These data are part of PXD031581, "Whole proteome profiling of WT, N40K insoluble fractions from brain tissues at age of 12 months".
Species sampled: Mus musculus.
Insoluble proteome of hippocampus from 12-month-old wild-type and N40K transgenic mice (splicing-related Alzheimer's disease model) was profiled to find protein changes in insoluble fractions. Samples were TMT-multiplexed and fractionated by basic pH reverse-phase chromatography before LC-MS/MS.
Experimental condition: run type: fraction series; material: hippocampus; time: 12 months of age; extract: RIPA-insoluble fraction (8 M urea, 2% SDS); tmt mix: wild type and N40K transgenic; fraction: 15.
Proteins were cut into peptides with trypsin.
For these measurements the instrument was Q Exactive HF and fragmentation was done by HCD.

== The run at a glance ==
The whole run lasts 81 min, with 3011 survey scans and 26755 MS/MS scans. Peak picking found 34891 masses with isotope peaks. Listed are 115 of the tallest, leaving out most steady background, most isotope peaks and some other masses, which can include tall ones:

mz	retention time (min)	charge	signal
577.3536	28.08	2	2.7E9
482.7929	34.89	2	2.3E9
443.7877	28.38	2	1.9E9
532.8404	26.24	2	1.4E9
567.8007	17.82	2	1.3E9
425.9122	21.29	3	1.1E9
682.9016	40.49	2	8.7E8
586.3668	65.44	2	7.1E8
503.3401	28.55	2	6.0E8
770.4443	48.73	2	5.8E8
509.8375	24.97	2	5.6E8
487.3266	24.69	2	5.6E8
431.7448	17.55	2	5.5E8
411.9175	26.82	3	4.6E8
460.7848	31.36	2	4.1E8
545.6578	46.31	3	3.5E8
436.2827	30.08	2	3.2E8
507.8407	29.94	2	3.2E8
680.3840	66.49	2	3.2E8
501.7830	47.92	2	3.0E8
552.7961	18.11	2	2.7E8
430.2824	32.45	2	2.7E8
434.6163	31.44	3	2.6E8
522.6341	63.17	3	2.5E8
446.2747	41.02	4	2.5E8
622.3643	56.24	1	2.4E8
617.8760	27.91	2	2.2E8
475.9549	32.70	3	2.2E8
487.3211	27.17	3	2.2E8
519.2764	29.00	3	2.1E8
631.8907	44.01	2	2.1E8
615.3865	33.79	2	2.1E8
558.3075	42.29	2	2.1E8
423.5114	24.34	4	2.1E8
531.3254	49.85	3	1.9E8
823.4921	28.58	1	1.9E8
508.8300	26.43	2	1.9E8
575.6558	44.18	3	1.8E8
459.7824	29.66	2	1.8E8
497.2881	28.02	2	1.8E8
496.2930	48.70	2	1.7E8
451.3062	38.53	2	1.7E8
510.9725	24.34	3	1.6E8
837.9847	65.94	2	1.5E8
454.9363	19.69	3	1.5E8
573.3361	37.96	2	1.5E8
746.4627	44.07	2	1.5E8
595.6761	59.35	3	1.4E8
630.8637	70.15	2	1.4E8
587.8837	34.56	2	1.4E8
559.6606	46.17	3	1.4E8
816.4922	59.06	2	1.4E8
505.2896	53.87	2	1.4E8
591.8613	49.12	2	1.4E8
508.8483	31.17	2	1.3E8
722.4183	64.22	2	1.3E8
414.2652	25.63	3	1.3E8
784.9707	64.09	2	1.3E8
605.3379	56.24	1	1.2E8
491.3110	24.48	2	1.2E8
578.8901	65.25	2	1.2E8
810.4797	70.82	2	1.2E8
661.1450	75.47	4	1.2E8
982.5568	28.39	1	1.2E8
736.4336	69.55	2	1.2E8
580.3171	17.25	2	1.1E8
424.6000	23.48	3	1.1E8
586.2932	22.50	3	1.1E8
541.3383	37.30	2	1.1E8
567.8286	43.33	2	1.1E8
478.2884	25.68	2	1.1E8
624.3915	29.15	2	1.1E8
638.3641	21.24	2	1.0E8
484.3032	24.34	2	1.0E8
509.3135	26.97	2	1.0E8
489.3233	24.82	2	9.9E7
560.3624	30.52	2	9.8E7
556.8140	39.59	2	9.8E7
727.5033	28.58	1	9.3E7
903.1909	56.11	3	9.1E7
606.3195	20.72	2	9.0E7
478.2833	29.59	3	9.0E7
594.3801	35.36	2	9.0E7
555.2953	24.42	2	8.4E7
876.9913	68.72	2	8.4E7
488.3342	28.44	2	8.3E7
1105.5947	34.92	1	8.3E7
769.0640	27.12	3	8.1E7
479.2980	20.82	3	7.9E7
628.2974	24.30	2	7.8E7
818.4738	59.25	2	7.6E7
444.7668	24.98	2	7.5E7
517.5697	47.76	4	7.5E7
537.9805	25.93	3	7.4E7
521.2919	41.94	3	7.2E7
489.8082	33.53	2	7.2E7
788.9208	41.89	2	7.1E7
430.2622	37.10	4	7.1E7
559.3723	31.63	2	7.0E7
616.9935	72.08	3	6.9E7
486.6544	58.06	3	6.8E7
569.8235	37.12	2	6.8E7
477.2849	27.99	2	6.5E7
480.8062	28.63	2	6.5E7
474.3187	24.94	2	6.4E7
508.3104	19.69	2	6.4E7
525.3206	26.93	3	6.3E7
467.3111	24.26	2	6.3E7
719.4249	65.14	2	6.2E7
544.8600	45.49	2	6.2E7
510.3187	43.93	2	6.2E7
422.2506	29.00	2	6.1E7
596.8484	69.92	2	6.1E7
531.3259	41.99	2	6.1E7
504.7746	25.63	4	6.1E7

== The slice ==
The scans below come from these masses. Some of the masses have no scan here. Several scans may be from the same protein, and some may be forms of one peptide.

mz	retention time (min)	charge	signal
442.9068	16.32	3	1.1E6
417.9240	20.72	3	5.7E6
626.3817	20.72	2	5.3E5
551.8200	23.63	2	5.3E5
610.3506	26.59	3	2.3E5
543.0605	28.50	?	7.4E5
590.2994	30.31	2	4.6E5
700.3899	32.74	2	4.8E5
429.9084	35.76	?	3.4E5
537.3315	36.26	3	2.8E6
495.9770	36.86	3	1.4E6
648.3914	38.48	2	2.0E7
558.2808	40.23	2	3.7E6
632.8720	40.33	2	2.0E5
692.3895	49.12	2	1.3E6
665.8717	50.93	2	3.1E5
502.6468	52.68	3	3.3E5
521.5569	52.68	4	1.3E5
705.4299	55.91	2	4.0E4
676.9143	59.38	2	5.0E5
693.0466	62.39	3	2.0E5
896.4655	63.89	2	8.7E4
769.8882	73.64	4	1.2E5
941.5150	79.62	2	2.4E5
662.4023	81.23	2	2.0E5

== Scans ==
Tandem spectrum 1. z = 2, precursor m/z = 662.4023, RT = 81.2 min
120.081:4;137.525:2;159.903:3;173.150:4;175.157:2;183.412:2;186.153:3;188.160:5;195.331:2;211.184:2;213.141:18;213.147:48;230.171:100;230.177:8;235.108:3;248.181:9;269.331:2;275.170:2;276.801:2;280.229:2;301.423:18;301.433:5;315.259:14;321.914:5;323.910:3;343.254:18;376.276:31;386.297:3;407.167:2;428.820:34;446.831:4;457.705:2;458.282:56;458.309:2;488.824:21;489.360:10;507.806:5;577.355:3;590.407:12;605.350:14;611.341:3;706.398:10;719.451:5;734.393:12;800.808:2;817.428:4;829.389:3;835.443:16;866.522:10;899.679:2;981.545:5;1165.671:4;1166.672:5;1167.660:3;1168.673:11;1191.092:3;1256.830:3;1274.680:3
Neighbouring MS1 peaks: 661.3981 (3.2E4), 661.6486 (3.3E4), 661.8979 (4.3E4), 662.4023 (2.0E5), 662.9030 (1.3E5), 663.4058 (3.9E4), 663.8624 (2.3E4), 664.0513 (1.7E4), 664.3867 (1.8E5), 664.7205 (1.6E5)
Putative IDs:
1. [TMT6plex]-LDFETLK[TMT6plex]	tentative, 60%
2. [TMT6plex]-IDFETLK[TMT6plex]	doubtful, 35%
I/L variants: identical fragment masses.
What each peak is, taking the likeliest candidate: 376.276 y1, 489.360 y2, 590.407 y3, 719.451 y4, 866.522 y5, 981.545 y6, 343.254 b1, 458.282 b2, 605.350 b3, 734.393 b4, 835.443 b5, 817.428 b5-H2O, 315.259 a1, 577.355 a3, 706.398 a4, 120.081 immonium F, 230.171 intact tag

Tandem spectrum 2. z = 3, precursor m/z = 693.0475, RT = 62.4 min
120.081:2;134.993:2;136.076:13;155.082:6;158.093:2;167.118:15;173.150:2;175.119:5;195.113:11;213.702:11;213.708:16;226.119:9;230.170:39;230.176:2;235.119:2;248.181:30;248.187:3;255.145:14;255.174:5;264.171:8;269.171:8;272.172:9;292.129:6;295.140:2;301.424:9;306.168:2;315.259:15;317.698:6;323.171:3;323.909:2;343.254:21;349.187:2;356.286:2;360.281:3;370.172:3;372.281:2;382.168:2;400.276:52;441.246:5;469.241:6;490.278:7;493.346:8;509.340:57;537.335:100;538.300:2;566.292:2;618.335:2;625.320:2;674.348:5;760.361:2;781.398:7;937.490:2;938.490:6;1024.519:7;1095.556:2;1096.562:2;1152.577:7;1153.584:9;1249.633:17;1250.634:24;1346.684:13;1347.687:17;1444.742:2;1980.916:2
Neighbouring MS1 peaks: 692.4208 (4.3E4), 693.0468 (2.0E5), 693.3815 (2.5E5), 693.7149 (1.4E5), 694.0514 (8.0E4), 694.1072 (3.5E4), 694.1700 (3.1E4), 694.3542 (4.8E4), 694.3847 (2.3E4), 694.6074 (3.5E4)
Putative IDs:
1. [TMT6plex]-LGHPPPPGASGVYQAFPR	confident, 99%
What each peak is: 175.119 y1, 272.172 y2, 490.278 y4, 618.335 y5, 781.398 y6, 937.490 y8, 1024.519 y9, 1095.556 y10, 1152.577 y11, 1249.633 y12, 625.320 y12 2+, 1346.684 y13, 343.254 b1, 400.276 b2, 537.335 b3, 269.171 b3 2+, 317.698 b4 2+, 158.093 y1-NH3, 255.145 y2-NH3, 315.259 a1, 372.281 a2, 509.340 a3, 155.082 internal PG, 167.118 internal PP-CO, 195.113 internal PP, 226.119 internal PGA, 235.119 internal HP, 292.129 internal YQ, 323.171 internal PPGA, 349.187 internal PPPG, 370.172 internal PGASG, 469.241 internal PGASGV, 120.081 immonium F, 136.076 immonium Y, 230.170 intact tag, 1096.562 y10 iso1, 1153.584 y11 iso1, 1250.634 y12 iso1, 1347.687 y13 iso1

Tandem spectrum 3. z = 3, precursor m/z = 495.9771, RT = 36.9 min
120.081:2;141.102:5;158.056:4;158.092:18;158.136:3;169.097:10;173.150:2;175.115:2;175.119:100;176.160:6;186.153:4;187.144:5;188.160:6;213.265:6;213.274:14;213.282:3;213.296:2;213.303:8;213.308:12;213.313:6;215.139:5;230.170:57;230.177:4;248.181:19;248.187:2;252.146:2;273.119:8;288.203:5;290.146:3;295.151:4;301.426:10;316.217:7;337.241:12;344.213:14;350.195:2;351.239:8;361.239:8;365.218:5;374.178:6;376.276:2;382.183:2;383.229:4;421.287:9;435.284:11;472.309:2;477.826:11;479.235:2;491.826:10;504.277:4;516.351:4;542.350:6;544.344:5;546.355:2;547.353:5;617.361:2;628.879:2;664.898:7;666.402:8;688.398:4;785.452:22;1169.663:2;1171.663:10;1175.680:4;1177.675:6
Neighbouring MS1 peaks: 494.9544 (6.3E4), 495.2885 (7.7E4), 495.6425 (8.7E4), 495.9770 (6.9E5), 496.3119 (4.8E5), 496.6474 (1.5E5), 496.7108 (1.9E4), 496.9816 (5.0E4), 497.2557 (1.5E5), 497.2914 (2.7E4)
Putative IDs:
1. [TMT6plex]-NK[TMT6plex]PAITIDR	confident, 99%
What each peak is: 175.119 y1, 290.146 y2, 504.277 y4, 617.361 y5, 688.398 y6, 785.452 y7, 344.213 b1, 351.239 b2 2+, 435.284 b4 2+, 491.826 b5 2+, 542.350 b6 2+, 158.092 y1-NH3, 273.119 y2-NH3, 316.217 a1, 383.229 internal PAIT, 230.170 intact tag

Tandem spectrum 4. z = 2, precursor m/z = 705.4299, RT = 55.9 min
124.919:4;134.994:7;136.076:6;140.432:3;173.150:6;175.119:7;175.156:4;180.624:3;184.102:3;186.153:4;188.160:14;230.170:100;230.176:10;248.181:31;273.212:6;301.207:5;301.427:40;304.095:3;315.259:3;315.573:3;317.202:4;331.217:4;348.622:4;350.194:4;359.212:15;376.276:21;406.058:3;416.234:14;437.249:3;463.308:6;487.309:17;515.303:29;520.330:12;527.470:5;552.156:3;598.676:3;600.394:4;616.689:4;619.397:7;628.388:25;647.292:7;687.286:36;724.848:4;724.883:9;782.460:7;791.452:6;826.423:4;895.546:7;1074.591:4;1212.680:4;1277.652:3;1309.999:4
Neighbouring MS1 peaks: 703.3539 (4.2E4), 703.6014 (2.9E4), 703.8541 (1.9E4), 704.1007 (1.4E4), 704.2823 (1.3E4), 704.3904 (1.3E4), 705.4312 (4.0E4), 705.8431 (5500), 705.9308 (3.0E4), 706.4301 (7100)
Putative IDs:
1. [TMT6plex]-EGVLYVGSK[TMT6plex]	fairly confident, 90%
What each peak is: 376.276 y1, 463.308 y2, 520.330 y3, 619.397 y4, 782.460 y5, 895.546 y6, 359.212 b1, 416.234 b2, 515.303 b3, 628.388 b4, 791.452 b5, 331.217 a1, 487.309 a3, 600.394 a4, 136.076 immonium Y, 230.170 intact tag

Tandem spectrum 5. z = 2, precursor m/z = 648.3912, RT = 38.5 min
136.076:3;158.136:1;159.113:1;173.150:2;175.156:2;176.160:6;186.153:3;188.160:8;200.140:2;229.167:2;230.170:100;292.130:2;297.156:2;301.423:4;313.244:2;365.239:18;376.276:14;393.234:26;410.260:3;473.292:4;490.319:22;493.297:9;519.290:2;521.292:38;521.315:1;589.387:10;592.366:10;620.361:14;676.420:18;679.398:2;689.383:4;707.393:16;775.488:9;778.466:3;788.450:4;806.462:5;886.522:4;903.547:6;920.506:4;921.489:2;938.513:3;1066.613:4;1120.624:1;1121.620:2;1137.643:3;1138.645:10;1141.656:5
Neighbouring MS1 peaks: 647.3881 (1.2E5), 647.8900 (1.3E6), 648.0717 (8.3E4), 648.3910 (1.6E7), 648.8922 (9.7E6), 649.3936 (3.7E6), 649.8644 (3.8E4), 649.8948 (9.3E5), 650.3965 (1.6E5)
Putative IDs:
1. [TMT6plex]-YQVSVNK[TMT6plex]	confident, 99%
What each peak is: 376.276 y1, 490.319 y2, 589.387 y3, 676.420 y4, 775.488 y5, 903.547 y6, 393.234 b1, 521.292 b2, 620.361 b3, 707.393 b4, 806.462 b5, 920.506 b6, 473.292 y2-NH3, 886.522 y6-NH3, 689.383 b4-H2O, 788.450 b5-H2O, 365.239 a1, 493.297 a2, 592.366 a3, 679.398 a4, 778.466 a5, 136.076 immonium Y, 230.170 intact tag

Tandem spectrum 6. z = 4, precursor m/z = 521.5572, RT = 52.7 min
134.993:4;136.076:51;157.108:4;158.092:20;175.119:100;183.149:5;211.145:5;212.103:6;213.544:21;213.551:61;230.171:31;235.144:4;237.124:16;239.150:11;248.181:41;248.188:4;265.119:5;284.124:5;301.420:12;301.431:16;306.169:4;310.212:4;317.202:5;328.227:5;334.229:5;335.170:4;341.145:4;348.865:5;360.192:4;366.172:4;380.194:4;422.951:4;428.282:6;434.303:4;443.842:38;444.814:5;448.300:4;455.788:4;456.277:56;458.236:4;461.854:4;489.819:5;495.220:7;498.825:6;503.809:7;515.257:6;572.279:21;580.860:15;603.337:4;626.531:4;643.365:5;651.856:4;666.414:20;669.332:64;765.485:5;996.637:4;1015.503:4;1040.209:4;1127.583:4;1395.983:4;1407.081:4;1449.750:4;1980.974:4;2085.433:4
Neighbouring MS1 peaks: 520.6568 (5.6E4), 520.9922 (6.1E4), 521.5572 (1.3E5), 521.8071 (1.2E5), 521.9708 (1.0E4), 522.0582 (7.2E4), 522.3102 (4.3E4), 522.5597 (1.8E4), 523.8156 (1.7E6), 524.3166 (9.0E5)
Putative IDs:
1. [TMT6plex]-SRPLVLTYVRPGGPADR	confident, 99%
What each peak is: 175.119 y1, 458.236 y4, 515.257 y5, 572.279 y6, 669.332 y7, 335.170 y7 2+, 317.202 b1, 448.300 b6 2+, 996.637 b7, 498.825 b7 2+, 157.108 y1-H2O, 158.092 y1-NH3, 456.277 b2-NH3, 666.414 b4-NH3, 765.485 b5-NH3, 489.819 b7-H2O 2+, 183.149 internal PL-CO, 211.145 internal PL, 212.103 internal PGG, 237.124 internal TY-CO, 265.119 internal TY, 284.124 internal PAD, 310.212 internal PLV, 341.145 internal GPAD, 380.194 internal PGGPA, 495.220 internal PGGPAD, 136.076 immonium Y, 230.171 intact tag

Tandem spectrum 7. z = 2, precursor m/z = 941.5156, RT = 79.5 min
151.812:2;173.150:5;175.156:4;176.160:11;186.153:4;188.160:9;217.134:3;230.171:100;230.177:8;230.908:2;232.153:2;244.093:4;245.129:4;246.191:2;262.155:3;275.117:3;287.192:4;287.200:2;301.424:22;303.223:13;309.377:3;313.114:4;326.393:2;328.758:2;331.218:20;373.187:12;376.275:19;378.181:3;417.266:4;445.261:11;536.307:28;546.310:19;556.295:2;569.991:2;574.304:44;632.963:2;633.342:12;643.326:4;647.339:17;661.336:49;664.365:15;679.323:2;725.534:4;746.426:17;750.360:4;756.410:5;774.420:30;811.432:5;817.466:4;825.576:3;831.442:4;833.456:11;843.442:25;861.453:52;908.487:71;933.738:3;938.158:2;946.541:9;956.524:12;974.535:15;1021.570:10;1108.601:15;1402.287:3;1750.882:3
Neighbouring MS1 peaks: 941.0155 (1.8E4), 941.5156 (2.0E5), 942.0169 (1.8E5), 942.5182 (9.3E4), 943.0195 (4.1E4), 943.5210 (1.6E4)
Putative IDs:
1. [TMT6plex]-TNESISLPFQC[Carbamidomethyl]K[TMT6plex]	confident, 99%
What each peak is: 376.275 y1, 536.307 y2, 664.365 y3, 811.432 y4, 908.487 y5, 1021.570 y6, 1108.601 y7, 331.218 b1, 445.261 b2, 574.304 b3, 661.336 b4, 774.420 b5, 861.453 b6, 974.535 b7, 647.339 y3-NH3, 556.295 b3-H2O, 643.326 b4-H2O, 756.410 b5-H2O, 843.442 b6-H2O, 956.524 b7-H2O, 303.223 a1, 417.266 a2, 546.310 a3, 633.342 a4, 746.426 a5, 833.456 a6, 946.541 a7, 217.134 internal PF-CO, 244.093 internal NE, 245.129 internal PF, 373.187 internal PFQ, 230.171 intact tag

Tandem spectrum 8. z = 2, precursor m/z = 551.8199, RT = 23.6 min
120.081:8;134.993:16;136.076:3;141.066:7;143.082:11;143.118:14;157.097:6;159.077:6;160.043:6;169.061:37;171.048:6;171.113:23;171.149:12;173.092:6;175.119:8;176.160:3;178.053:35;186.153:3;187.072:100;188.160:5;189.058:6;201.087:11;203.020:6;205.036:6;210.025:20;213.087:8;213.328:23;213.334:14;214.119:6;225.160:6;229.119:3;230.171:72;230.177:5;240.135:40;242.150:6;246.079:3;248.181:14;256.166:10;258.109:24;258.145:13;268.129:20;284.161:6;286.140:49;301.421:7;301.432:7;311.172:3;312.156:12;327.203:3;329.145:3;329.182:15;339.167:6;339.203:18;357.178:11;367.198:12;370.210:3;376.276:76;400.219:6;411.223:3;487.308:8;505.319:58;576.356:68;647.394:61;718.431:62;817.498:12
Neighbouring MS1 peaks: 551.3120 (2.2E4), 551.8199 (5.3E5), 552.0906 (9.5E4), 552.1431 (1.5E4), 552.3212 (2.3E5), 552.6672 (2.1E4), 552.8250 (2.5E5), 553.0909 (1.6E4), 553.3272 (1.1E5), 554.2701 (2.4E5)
Putative IDs:
1. EGVVAAAEK[TMT6plex]	confident, 99%
What each peak is: 376.276 y1, 505.319 y2, 576.356 y3, 647.394 y4, 718.431 y5, 817.498 y6, 187.072 b2, 286.140 b3, 487.308 y2-H2O, 169.061 b2-H2O, 268.129 b3-H2O, 367.198 b4-H2O, 159.077 a2, 258.145 a3, 143.082 internal AA, 143.118 internal VA-CO, 157.097 internal GV, 171.113 internal VA, 173.092 internal AE-CO, 201.087 internal AE, 214.119 internal AAA, 242.150 internal VAA, 256.166 internal GVV, 327.203 internal GVVA, 230.171 intact tag

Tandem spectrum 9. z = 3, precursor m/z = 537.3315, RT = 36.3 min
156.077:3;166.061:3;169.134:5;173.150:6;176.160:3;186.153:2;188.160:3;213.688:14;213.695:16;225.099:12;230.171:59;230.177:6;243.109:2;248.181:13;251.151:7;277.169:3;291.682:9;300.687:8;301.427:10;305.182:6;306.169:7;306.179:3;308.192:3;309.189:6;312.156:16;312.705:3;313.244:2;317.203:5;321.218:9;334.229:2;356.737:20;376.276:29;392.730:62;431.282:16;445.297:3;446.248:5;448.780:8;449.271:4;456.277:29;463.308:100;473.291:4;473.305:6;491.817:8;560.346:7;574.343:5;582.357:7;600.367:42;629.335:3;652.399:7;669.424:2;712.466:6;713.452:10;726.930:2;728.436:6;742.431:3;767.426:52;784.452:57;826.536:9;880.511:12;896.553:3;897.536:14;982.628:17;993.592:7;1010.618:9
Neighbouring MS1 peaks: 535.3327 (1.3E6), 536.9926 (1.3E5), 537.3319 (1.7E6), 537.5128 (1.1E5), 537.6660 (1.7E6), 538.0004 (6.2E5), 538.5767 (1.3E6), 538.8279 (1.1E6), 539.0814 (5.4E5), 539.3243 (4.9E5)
Putative IDs:
1. [TMT6plex]-SRPVDILHSK[TMT6plex]	confident, 99%
What each peak is: 376.276 y1, 463.308 y2, 600.367 y3, 300.687 y3 2+, 713.452 y4, 826.536 y5, 317.203 b1, 473.305 b2, 669.424 b4, 784.452 b5, 392.730 b5 2+, 897.536 b6, 449.271 b6 2+, 1010.618 b7, 574.343 b8 2+, 445.297 y2-H2O, 582.357 y3-H2O, 291.682 y3-H2O 2+, 560.346 y8-H2O 2+, 456.277 b2-NH3, 277.169 b3-NH3 2+, 652.399 b4-NH3, 767.426 b5-NH3, 880.511 b6-NH3, 993.592 b7-NH3, 982.628 a7, 225.099 internal HS, 251.151 internal LH, 312.156 internal PVD, 230.171 intact tag

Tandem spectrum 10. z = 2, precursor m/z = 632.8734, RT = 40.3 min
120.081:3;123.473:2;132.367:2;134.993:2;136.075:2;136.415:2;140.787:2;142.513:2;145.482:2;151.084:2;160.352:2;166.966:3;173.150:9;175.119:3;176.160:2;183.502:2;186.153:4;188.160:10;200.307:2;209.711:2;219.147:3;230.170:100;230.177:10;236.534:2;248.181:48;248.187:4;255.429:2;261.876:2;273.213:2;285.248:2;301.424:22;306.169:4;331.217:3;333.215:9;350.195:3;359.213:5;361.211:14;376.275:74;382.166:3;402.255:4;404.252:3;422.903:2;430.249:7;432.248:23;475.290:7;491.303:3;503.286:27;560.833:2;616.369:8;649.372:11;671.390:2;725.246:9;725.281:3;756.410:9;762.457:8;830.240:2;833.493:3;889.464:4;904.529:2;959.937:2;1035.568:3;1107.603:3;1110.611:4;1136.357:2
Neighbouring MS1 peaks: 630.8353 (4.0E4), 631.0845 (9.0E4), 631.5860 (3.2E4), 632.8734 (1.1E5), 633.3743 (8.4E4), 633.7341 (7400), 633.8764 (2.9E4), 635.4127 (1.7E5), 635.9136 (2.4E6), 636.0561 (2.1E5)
Putative IDs:
1. [TMT6plex]-MAAIGTDK[TMT6plex]	tentative, 50%
2. [TMT6plex]-MAALGTDK[TMT6plex]	tentative, 50%
I/L variants: identical fragment masses.
What each peak is, taking the likeliest candidate: 376.275 y1, 491.303 y2, 649.372 y4, 762.457 y5, 833.493 y6, 904.529 y7, 361.211 b1, 432.248 b2, 503.286 b3, 616.369 b4, 889.464 b7, 333.215 a1, 404.252 a2, 475.290 a3, 230.170 intact tag

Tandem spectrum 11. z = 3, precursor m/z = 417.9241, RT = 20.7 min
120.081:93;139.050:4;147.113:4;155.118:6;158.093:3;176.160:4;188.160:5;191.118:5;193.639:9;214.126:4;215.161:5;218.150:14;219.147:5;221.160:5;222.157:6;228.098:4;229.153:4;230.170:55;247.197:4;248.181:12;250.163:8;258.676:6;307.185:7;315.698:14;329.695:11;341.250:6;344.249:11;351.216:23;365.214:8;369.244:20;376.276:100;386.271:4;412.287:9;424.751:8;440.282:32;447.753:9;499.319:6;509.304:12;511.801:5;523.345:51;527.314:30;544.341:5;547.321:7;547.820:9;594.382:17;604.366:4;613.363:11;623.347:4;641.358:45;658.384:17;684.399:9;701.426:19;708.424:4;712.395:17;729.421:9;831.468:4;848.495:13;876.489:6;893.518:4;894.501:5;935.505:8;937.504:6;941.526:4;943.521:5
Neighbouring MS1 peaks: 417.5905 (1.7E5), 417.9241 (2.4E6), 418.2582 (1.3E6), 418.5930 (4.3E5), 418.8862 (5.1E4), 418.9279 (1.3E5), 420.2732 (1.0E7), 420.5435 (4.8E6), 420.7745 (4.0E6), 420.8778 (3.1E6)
Putative IDs:
1. [TMT6plex]-RASNAFK[TMT6plex]	confident, 99%
What each peak is: 376.276 y1, 523.345 y2, 594.382 y3, 708.424 y4, 386.271 b1, 193.639 b1 2+, 544.341 b3, 658.384 b4, 329.695 b4 2+, 729.421 b5, 365.214 b5 2+, 876.489 b6, 440.282 b2-NH3, 527.314 b3-NH3, 641.358 b4-NH3, 712.395 b5-NH3, 701.426 a5, 848.495 a6, 120.081 immonium F, 230.170 intact tag

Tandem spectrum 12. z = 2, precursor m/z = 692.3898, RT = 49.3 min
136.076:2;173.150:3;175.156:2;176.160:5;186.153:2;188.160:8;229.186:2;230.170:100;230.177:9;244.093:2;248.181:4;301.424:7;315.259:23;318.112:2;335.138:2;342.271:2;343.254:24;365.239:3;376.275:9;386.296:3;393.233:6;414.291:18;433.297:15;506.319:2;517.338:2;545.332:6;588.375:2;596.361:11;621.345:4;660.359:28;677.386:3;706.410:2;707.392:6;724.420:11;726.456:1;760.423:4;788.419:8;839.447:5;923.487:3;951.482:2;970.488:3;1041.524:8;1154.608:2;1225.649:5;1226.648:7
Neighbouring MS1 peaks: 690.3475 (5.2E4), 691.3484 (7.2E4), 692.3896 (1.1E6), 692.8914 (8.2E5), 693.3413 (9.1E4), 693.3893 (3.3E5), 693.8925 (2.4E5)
Putative IDs:
1. [TMT6plex]-IAMDQYGK[TMT6plex]	confident, 99%
What each peak is: 376.275 y1, 433.297 y2, 596.361 y3, 724.420 y4, 839.447 y5, 970.488 y6, 1041.524 y7, 343.254 b1, 414.291 b2, 545.332 b3, 660.359 b4, 788.419 b5, 951.482 b6, 706.410 y4-H2O, 707.392 y4-NH3, 315.259 a1, 386.296 a2, 517.338 a3, 760.423 a5, 923.487 a6, 244.093 internal DQ, 318.112 internal AMD, 136.076 immonium Y, 230.170 intact tag

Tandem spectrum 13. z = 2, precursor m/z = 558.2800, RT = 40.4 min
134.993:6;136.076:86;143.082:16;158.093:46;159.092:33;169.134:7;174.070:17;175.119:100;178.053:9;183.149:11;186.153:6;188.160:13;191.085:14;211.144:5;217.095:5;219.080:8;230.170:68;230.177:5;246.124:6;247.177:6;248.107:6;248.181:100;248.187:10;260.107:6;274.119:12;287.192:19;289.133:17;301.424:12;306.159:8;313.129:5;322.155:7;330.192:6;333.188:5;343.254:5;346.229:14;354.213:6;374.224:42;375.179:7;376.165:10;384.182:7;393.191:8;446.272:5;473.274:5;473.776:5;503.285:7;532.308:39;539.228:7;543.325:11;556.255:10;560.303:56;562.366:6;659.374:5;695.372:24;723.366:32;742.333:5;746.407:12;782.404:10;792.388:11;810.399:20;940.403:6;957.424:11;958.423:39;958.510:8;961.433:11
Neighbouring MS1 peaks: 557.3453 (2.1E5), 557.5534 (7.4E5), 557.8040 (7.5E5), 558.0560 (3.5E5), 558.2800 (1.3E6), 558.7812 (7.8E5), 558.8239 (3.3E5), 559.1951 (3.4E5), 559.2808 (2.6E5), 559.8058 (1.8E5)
Putative IDs:
1. [TMT6plex]-GSWYSMR	confident, 99%
What each peak is: 175.119 y1, 306.159 y2, 393.191 y3, 556.255 y4, 742.333 y5, 287.192 b1, 374.224 b2, 560.303 b3, 723.366 b4, 810.399 b5, 158.093 y1-NH3, 289.133 y2-NH3, 375.179 y3-H2O, 376.165 y3-NH3, 539.228 y4-NH3, 792.388 b5-H2O, 346.229 a2, 532.308 a3, 695.372 a4, 782.404 a5, 191.085 internal SM-CO, 219.080 internal SM, 246.124 internal SW-CO, 274.119 internal SW, 136.076 immonium Y, 159.092 immonium W, 230.170 intact tag

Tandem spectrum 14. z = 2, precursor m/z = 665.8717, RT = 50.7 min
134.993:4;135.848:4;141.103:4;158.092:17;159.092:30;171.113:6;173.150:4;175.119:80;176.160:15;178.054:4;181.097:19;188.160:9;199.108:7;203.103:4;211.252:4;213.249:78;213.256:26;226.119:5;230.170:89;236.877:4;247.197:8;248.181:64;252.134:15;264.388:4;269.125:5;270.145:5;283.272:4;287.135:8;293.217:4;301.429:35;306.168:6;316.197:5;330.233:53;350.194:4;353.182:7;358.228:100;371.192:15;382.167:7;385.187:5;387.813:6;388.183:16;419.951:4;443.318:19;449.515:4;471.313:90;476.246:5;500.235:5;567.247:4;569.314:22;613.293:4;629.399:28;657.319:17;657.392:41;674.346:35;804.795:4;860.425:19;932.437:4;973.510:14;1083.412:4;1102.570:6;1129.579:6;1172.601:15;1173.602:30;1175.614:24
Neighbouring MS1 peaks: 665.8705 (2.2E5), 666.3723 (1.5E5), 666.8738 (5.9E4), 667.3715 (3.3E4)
Putative IDs:
1. [TMT6plex]-QLWPTATER	confident, 98%
What each peak is: 175.119 y1, 476.246 y4, 674.346 y6, 860.425 y7, 973.510 y8, 358.228 b1, 471.313 b2, 657.392 b3, 158.092 y1-NH3, 287.135 y2-NH3, 388.183 y3-NH3, 657.319 y6-NH3, 330.233 a1, 443.318 a2, 629.399 a3, 171.113 internal PT-CO, 181.097 internal PT-H2O, 199.108 internal PT, 252.134 internal PTA-H2O, 270.145 internal PTA, 371.192 internal PTAT, 385.187 internal WPT, 500.235 internal PTATE, 159.092 immonium W, 230.170 intact tag

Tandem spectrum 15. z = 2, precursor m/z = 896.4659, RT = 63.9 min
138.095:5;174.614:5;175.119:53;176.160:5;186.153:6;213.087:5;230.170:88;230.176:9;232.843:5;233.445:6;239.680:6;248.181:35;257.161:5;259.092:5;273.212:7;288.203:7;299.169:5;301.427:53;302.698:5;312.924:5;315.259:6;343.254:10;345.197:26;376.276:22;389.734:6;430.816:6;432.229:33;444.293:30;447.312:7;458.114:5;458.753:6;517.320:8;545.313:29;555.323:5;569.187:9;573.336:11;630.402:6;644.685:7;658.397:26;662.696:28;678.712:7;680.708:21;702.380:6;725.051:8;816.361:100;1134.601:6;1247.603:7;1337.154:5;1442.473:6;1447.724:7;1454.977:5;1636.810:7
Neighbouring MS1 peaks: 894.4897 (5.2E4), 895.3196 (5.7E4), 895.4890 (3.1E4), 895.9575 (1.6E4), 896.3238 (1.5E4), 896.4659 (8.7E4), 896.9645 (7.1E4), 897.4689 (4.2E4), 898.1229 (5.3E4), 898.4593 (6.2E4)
Putative IDs:
1. [TMT6plex]-DSLISSEEEEGLVR	confident, 99%
What each peak is: 175.119 y1, 444.293 y4, 573.336 y5, 702.380 y6, 1247.603 y11, 1447.724 y13, 345.197 b1, 432.229 b2, 545.313 b3, 658.397 b4, 257.161 y2-NH3, 555.323 y5-H2O, 517.320 a3, 630.402 a4, 230.170 intact tag

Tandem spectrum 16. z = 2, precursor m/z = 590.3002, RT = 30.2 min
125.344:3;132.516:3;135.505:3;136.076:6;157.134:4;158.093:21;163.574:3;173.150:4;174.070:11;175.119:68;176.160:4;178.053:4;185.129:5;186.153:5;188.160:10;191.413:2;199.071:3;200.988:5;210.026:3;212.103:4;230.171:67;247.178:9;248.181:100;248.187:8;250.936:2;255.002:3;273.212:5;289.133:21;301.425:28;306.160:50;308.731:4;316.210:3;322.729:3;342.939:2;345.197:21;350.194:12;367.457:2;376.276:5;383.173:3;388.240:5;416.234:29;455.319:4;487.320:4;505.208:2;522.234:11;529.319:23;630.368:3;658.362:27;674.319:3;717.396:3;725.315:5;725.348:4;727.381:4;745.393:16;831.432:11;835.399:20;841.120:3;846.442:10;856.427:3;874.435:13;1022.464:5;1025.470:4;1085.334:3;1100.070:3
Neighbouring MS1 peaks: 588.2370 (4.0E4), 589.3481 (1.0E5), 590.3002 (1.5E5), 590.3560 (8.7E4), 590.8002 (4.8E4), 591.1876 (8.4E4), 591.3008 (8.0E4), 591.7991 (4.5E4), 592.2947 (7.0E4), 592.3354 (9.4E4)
Putative IDs:
1. [TMT6plex]-DALESEMR	confident, 99%
What each peak is: 175.119 y1, 306.160 y2, 522.234 y4, 835.399 y7, 345.197 b1, 416.234 b2, 529.319 b3, 658.362 b4, 745.393 b5, 874.435 b6, 158.093 y1-NH3, 289.133 y2-NH3, 505.208 y4-NH3, 727.381 b5-H2O, 856.427 b6-H2O, 388.240 a2, 630.368 a4, 717.396 a5, 846.442 a6, 157.134 internal AL-CO, 185.129 internal AL, 230.171 intact tag

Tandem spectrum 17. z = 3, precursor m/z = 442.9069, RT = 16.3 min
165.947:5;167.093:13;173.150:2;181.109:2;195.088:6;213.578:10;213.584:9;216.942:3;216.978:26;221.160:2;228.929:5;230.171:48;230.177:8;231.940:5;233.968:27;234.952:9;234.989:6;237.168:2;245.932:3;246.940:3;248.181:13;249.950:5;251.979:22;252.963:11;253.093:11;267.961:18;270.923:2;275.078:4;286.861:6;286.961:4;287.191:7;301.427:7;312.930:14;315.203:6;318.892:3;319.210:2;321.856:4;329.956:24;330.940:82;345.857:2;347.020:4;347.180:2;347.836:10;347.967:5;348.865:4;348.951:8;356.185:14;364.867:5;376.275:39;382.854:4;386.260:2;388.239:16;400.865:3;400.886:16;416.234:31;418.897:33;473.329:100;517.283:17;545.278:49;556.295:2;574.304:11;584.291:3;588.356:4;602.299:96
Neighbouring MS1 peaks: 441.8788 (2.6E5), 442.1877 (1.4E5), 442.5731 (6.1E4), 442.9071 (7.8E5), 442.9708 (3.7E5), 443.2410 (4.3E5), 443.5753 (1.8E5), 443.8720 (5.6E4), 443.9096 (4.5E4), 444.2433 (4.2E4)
Putative IDs:
1. [TMT6plex]-GEEGHDPK[TMT6plex]	confident, 99%
What each peak is: 376.275 y1, 473.329 y2, 237.168 y2 2+, 588.356 y3, 287.191 b1, 416.234 b2, 545.278 b3, 602.299 b4, 584.291 b4-H2O, 388.239 a2, 517.283 a3, 574.304 a4, 230.171 intact tag

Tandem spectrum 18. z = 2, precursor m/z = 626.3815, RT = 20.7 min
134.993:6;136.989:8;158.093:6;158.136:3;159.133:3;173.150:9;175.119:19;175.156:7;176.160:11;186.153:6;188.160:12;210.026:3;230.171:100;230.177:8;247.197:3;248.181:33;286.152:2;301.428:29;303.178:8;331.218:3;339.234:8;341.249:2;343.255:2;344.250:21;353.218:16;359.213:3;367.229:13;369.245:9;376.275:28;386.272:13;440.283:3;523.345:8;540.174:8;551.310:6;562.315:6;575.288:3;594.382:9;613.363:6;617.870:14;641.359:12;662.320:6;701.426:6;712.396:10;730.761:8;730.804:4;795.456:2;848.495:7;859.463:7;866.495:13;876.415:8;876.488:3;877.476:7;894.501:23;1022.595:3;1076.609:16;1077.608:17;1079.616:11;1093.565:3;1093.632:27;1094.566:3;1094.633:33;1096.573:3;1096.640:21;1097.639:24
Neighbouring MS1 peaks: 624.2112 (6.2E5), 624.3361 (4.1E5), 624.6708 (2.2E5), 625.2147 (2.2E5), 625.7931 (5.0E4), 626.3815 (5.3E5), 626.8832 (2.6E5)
The same neutral mass as scan 11, at another charge and at about the same time. Shared peaks include scan 11's b1, b6, y1, y2 and y3.
Putative IDs:
1. [TMT6plex]-RASNAFK[TMT6plex]	confident, 99%
What each peak is: 376.275 y1, 523.345 y2, 594.382 y3, 795.456 y5, 866.495 y6, 386.272 b1, 876.488 b6, 440.283 b2-NH3, 641.359 b4-NH3, 712.396 b5-NH3, 859.463 b6-NH3, 848.495 a6, 617.870 prec-NH3 2+, 230.171 intact tag

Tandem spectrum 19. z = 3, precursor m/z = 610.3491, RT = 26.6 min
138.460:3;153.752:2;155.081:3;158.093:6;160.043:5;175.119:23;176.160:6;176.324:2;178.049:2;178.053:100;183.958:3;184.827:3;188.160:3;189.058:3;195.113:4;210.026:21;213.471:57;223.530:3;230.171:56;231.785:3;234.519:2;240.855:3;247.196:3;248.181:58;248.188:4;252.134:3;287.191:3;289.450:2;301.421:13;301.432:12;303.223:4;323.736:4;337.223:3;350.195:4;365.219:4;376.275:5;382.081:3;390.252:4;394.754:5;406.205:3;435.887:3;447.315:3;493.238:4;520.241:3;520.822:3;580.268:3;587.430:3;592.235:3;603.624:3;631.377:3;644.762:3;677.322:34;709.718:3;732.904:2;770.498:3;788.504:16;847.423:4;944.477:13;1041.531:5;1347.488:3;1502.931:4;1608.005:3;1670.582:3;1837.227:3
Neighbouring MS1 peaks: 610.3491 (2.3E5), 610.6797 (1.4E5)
Putative IDs:
1. [TMT6plex]-K[TMT6plex]SNPPGIPSSGSSR	confident, 99%
What each peak is: 175.119 y1, 406.205 y4, 493.238 y5, 580.268 y6, 677.322 y7, 847.423 y9, 944.477 y10, 1041.531 y11, 587.430 b1, 788.504 b3, 394.754 b3 2+, 158.093 y1-NH3, 770.498 b3-H2O, 252.134 internal PPG, 365.219 internal PPGI, 230.171 intact tag

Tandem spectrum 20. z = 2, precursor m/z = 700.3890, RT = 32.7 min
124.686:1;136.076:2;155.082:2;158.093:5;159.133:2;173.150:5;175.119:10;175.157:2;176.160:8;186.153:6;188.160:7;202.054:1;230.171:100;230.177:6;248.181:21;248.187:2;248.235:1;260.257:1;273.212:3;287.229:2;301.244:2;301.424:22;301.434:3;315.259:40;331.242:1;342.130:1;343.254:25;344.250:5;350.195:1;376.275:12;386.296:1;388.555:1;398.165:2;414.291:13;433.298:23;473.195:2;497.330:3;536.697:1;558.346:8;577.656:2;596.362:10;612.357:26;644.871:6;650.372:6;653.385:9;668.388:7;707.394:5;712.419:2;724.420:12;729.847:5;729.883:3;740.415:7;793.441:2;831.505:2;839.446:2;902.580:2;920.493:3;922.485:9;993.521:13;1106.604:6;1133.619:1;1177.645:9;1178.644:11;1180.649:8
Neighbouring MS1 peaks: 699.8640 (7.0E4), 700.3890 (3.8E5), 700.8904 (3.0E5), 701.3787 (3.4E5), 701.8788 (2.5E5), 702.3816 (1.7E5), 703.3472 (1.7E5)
Compared with scan 12, this peptide measures about 16.00 Da heavier. Recurring here: that scan's b1, b2, y1, y2, y3, y4 and y5.
Putative IDs:
1. [TMT6plex]-IAM[Oxidation]DQYGK[TMT6plex]	confident, 99%
What each peak is: 376.275 y1, 433.298 y2, 596.362 y3, 724.420 y4, 839.446 y5, 343.254 b1, 414.291 b2, 707.394 y4-NH3, 922.485 y6-CH4SO, 993.521 y7-CH4SO, 497.330 b3-CH4SO, 612.357 b4-CH4SO, 740.415 b5-CH4SO, 315.259 a1, 386.296 a2, 668.388 prec-CH4SO 2+, 136.076 immonium Y, 230.171 intact tag

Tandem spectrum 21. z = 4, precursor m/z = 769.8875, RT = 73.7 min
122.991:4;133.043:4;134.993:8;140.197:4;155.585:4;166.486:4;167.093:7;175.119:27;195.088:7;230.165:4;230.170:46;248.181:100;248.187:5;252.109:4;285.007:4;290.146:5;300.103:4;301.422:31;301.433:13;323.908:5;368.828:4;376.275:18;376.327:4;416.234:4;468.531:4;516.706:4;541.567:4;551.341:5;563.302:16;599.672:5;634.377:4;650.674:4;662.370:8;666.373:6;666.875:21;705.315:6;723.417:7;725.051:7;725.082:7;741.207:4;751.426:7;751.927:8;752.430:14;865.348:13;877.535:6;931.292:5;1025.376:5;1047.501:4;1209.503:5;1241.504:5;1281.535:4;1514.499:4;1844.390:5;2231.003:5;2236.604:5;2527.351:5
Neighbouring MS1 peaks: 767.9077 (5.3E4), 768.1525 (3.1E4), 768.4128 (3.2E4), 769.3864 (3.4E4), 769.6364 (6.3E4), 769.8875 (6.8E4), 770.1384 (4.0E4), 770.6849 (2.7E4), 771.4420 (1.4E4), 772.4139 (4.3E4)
Putative IDs:
1. [TMT6plex]-SESK[TMT6plex]PIC[Carbamidomethyl]AIGHGVAALC[Carbamidomethyl]C[Carbamidomethyl]ATNEDR selected as M+2	fairly confident, 90%
What each peak is: 175.119 y1, 290.146 y2, 705.315 y6, 865.348 y7, 1025.376 y8, 1209.503 y10, 666.373 b8 2+, 751.426 b10 2+, 133.043 immonium C(cam), 230.170 intact tag, 666.875 b8 2+ iso1, 751.927 b10 2+ iso1, 752.430 b10 2+ iso2

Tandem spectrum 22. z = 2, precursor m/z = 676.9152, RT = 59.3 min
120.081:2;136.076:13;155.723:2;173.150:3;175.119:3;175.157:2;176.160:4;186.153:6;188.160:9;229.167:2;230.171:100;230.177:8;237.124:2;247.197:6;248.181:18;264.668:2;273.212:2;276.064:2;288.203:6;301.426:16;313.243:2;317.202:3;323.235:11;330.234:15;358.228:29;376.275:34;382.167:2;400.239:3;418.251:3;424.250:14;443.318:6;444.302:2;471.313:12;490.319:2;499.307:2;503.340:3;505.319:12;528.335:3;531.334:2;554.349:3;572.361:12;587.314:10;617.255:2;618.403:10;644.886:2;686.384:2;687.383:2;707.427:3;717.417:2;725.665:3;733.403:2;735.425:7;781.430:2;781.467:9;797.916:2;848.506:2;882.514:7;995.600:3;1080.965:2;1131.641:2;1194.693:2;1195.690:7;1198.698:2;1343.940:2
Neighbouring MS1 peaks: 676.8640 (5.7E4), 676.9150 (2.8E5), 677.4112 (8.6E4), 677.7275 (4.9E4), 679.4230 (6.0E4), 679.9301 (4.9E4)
Putative IDs:
1. [TMT6plex]-QLTYLEK[TMT6plex]	confident, 99%
What each peak is: 376.275 y1, 505.319 y2, 618.403 y3, 781.467 y4, 882.514 y5, 995.600 y6, 358.228 b1, 471.313 b2, 572.361 b3, 735.425 b4, 848.506 b5, 554.349 b3-H2O, 717.417 b4-H2O, 330.234 a1, 443.318 a2, 707.427 a4, 136.076 immonium Y, 230.171 intact tag

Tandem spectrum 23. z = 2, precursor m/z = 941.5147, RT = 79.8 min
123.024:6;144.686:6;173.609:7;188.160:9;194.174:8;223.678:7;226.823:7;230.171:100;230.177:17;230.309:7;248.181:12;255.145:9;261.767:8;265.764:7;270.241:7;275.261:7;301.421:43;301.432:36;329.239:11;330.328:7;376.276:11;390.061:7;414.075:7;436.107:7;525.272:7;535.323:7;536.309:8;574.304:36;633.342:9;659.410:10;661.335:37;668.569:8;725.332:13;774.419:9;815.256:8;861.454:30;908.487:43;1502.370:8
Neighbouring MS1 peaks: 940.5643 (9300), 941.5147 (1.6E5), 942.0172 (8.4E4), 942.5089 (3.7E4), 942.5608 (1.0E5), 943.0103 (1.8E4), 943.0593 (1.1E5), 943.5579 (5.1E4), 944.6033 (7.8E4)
Same precursor as scan 7 and at about the same time. Shared peaks include scan 7's b3, b4, b5, b6, y1, y2 and y5.
Putative IDs:
1. [TMT6plex]-TNESISLPFQC[Carbamidomethyl]K[TMT6plex]	confident, 99%
What each peak is: 376.276 y1, 536.309 y2, 908.487 y5, 574.304 b3, 661.335 b4, 774.419 b5, 861.454 b6, 633.342 a4, 230.171 intact tag

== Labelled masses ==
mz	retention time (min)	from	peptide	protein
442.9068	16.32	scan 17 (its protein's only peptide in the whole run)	[TMT6plex]-GEEGHDPK[TMT6plex]	Hnrnpa3 (rests on one peptide)
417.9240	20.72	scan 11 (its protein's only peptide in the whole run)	[TMT6plex]-RASNAFK[TMT6plex]	Acap2 (or a close relative) (rests on one peptide)
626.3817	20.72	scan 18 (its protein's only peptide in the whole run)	[TMT6plex]-RASNAFK[TMT6plex]	Acap2 (or a close relative) (rests on one peptide)
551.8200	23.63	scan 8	EGVVAAAEK[TMT6plex]	Sncb (or a close relative)
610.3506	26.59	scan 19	[TMT6plex]-K[TMT6plex]SNPPGIPSSGSSR	Zc2hc1a
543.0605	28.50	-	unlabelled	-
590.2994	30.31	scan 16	[TMT6plex]-DALESEMR	Dnajc13
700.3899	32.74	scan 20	[TMT6plex]-IAM[Oxidation]DQYGK[TMT6plex]	Dnajc13
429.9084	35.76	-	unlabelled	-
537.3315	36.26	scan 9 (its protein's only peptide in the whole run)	[TMT6plex]-SRPVDILHSK[TMT6plex]	Ermn (rests on one peptide)
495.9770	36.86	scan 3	[TMT6plex]-NK[TMT6plex]PAITIDR	Grip2
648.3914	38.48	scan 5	[TMT6plex]-YQVSVNK[TMT6plex]	Fgb
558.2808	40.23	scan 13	[TMT6plex]-GSWYSMR	Fgb
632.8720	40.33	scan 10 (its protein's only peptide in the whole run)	[TMT6plex]-MAAIGTDK[TMT6plex] (I or L uncertain)	Tcf12 (or a close relative) (rests on one peptide)
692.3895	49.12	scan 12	[TMT6plex]-IAMDQYGK[TMT6plex]	Dnajc13
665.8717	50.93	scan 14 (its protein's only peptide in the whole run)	[TMT6plex]-QLWPTATER	Atp11a (rests on one peptide)
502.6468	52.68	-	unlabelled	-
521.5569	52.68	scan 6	[TMT6plex]-SRPLVLTYVRPGGPADR	Grip2
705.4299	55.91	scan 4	[TMT6plex]-EGVLYVGSK[TMT6plex]	Sncb (or a close relative)
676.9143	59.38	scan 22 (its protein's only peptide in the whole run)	[TMT6plex]-QLTYLEK[TMT6plex]	Ptp4a3 (rests on one peptide)
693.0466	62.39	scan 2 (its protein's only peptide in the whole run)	[TMT6plex]-LGHPPPPGASGVYQAFPR	Sec16a (rests on one peptide)
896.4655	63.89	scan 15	[TMT6plex]-DSLISSEEEEGLVR	Grm5
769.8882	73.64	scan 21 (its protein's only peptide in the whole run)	[TMT6plex]-SESK[TMT6plex]PIC[Carbamidomethyl]AIGHGVAALC[Carbamidomethyl]C[Carbamidomethyl]ATNEDR selected as M+2	Gatd1 (rests on one peptide)
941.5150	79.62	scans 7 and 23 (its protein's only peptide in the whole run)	[TMT6plex]-TNESISLPFQC[Carbamidomethyl]K[TMT6plex]	Garem1 (rests on one peptide)
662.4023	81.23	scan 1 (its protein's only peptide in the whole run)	[TMT6plex]-LDFETLK[TMT6plex] (I or L uncertain)	Ccdc39 (or a close relative) (rests on one peptide)

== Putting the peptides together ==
- Scans 3 and 6: 2 peptides of Glutamate receptor interacting protein 2 (Grip2, G3XA20). These scans cover residues 178-194 and 275-283 of its 1042 residues.
- Scans 4 and 8: 2 peptides of Beta-synuclein (Sncb, Q91ZZ3). These scans cover residues 13-21 and 35-43 of its 133 residues. Each could also come from a close relative.
- Scans 5 and 13: 2 peptides of Fibrinogen beta chain (Fgb, Q8K0E8). These scans cover residues 358-364 and 462-468 of its 481 residues.
- Scans 12, 16 and 20: 2 peptides of DnaJ heat shock protein family (Hsp40) member C13 (Dnajc13, D4AFX7). These scans cover residues 686-693 and 791-798 of its 2248 residues.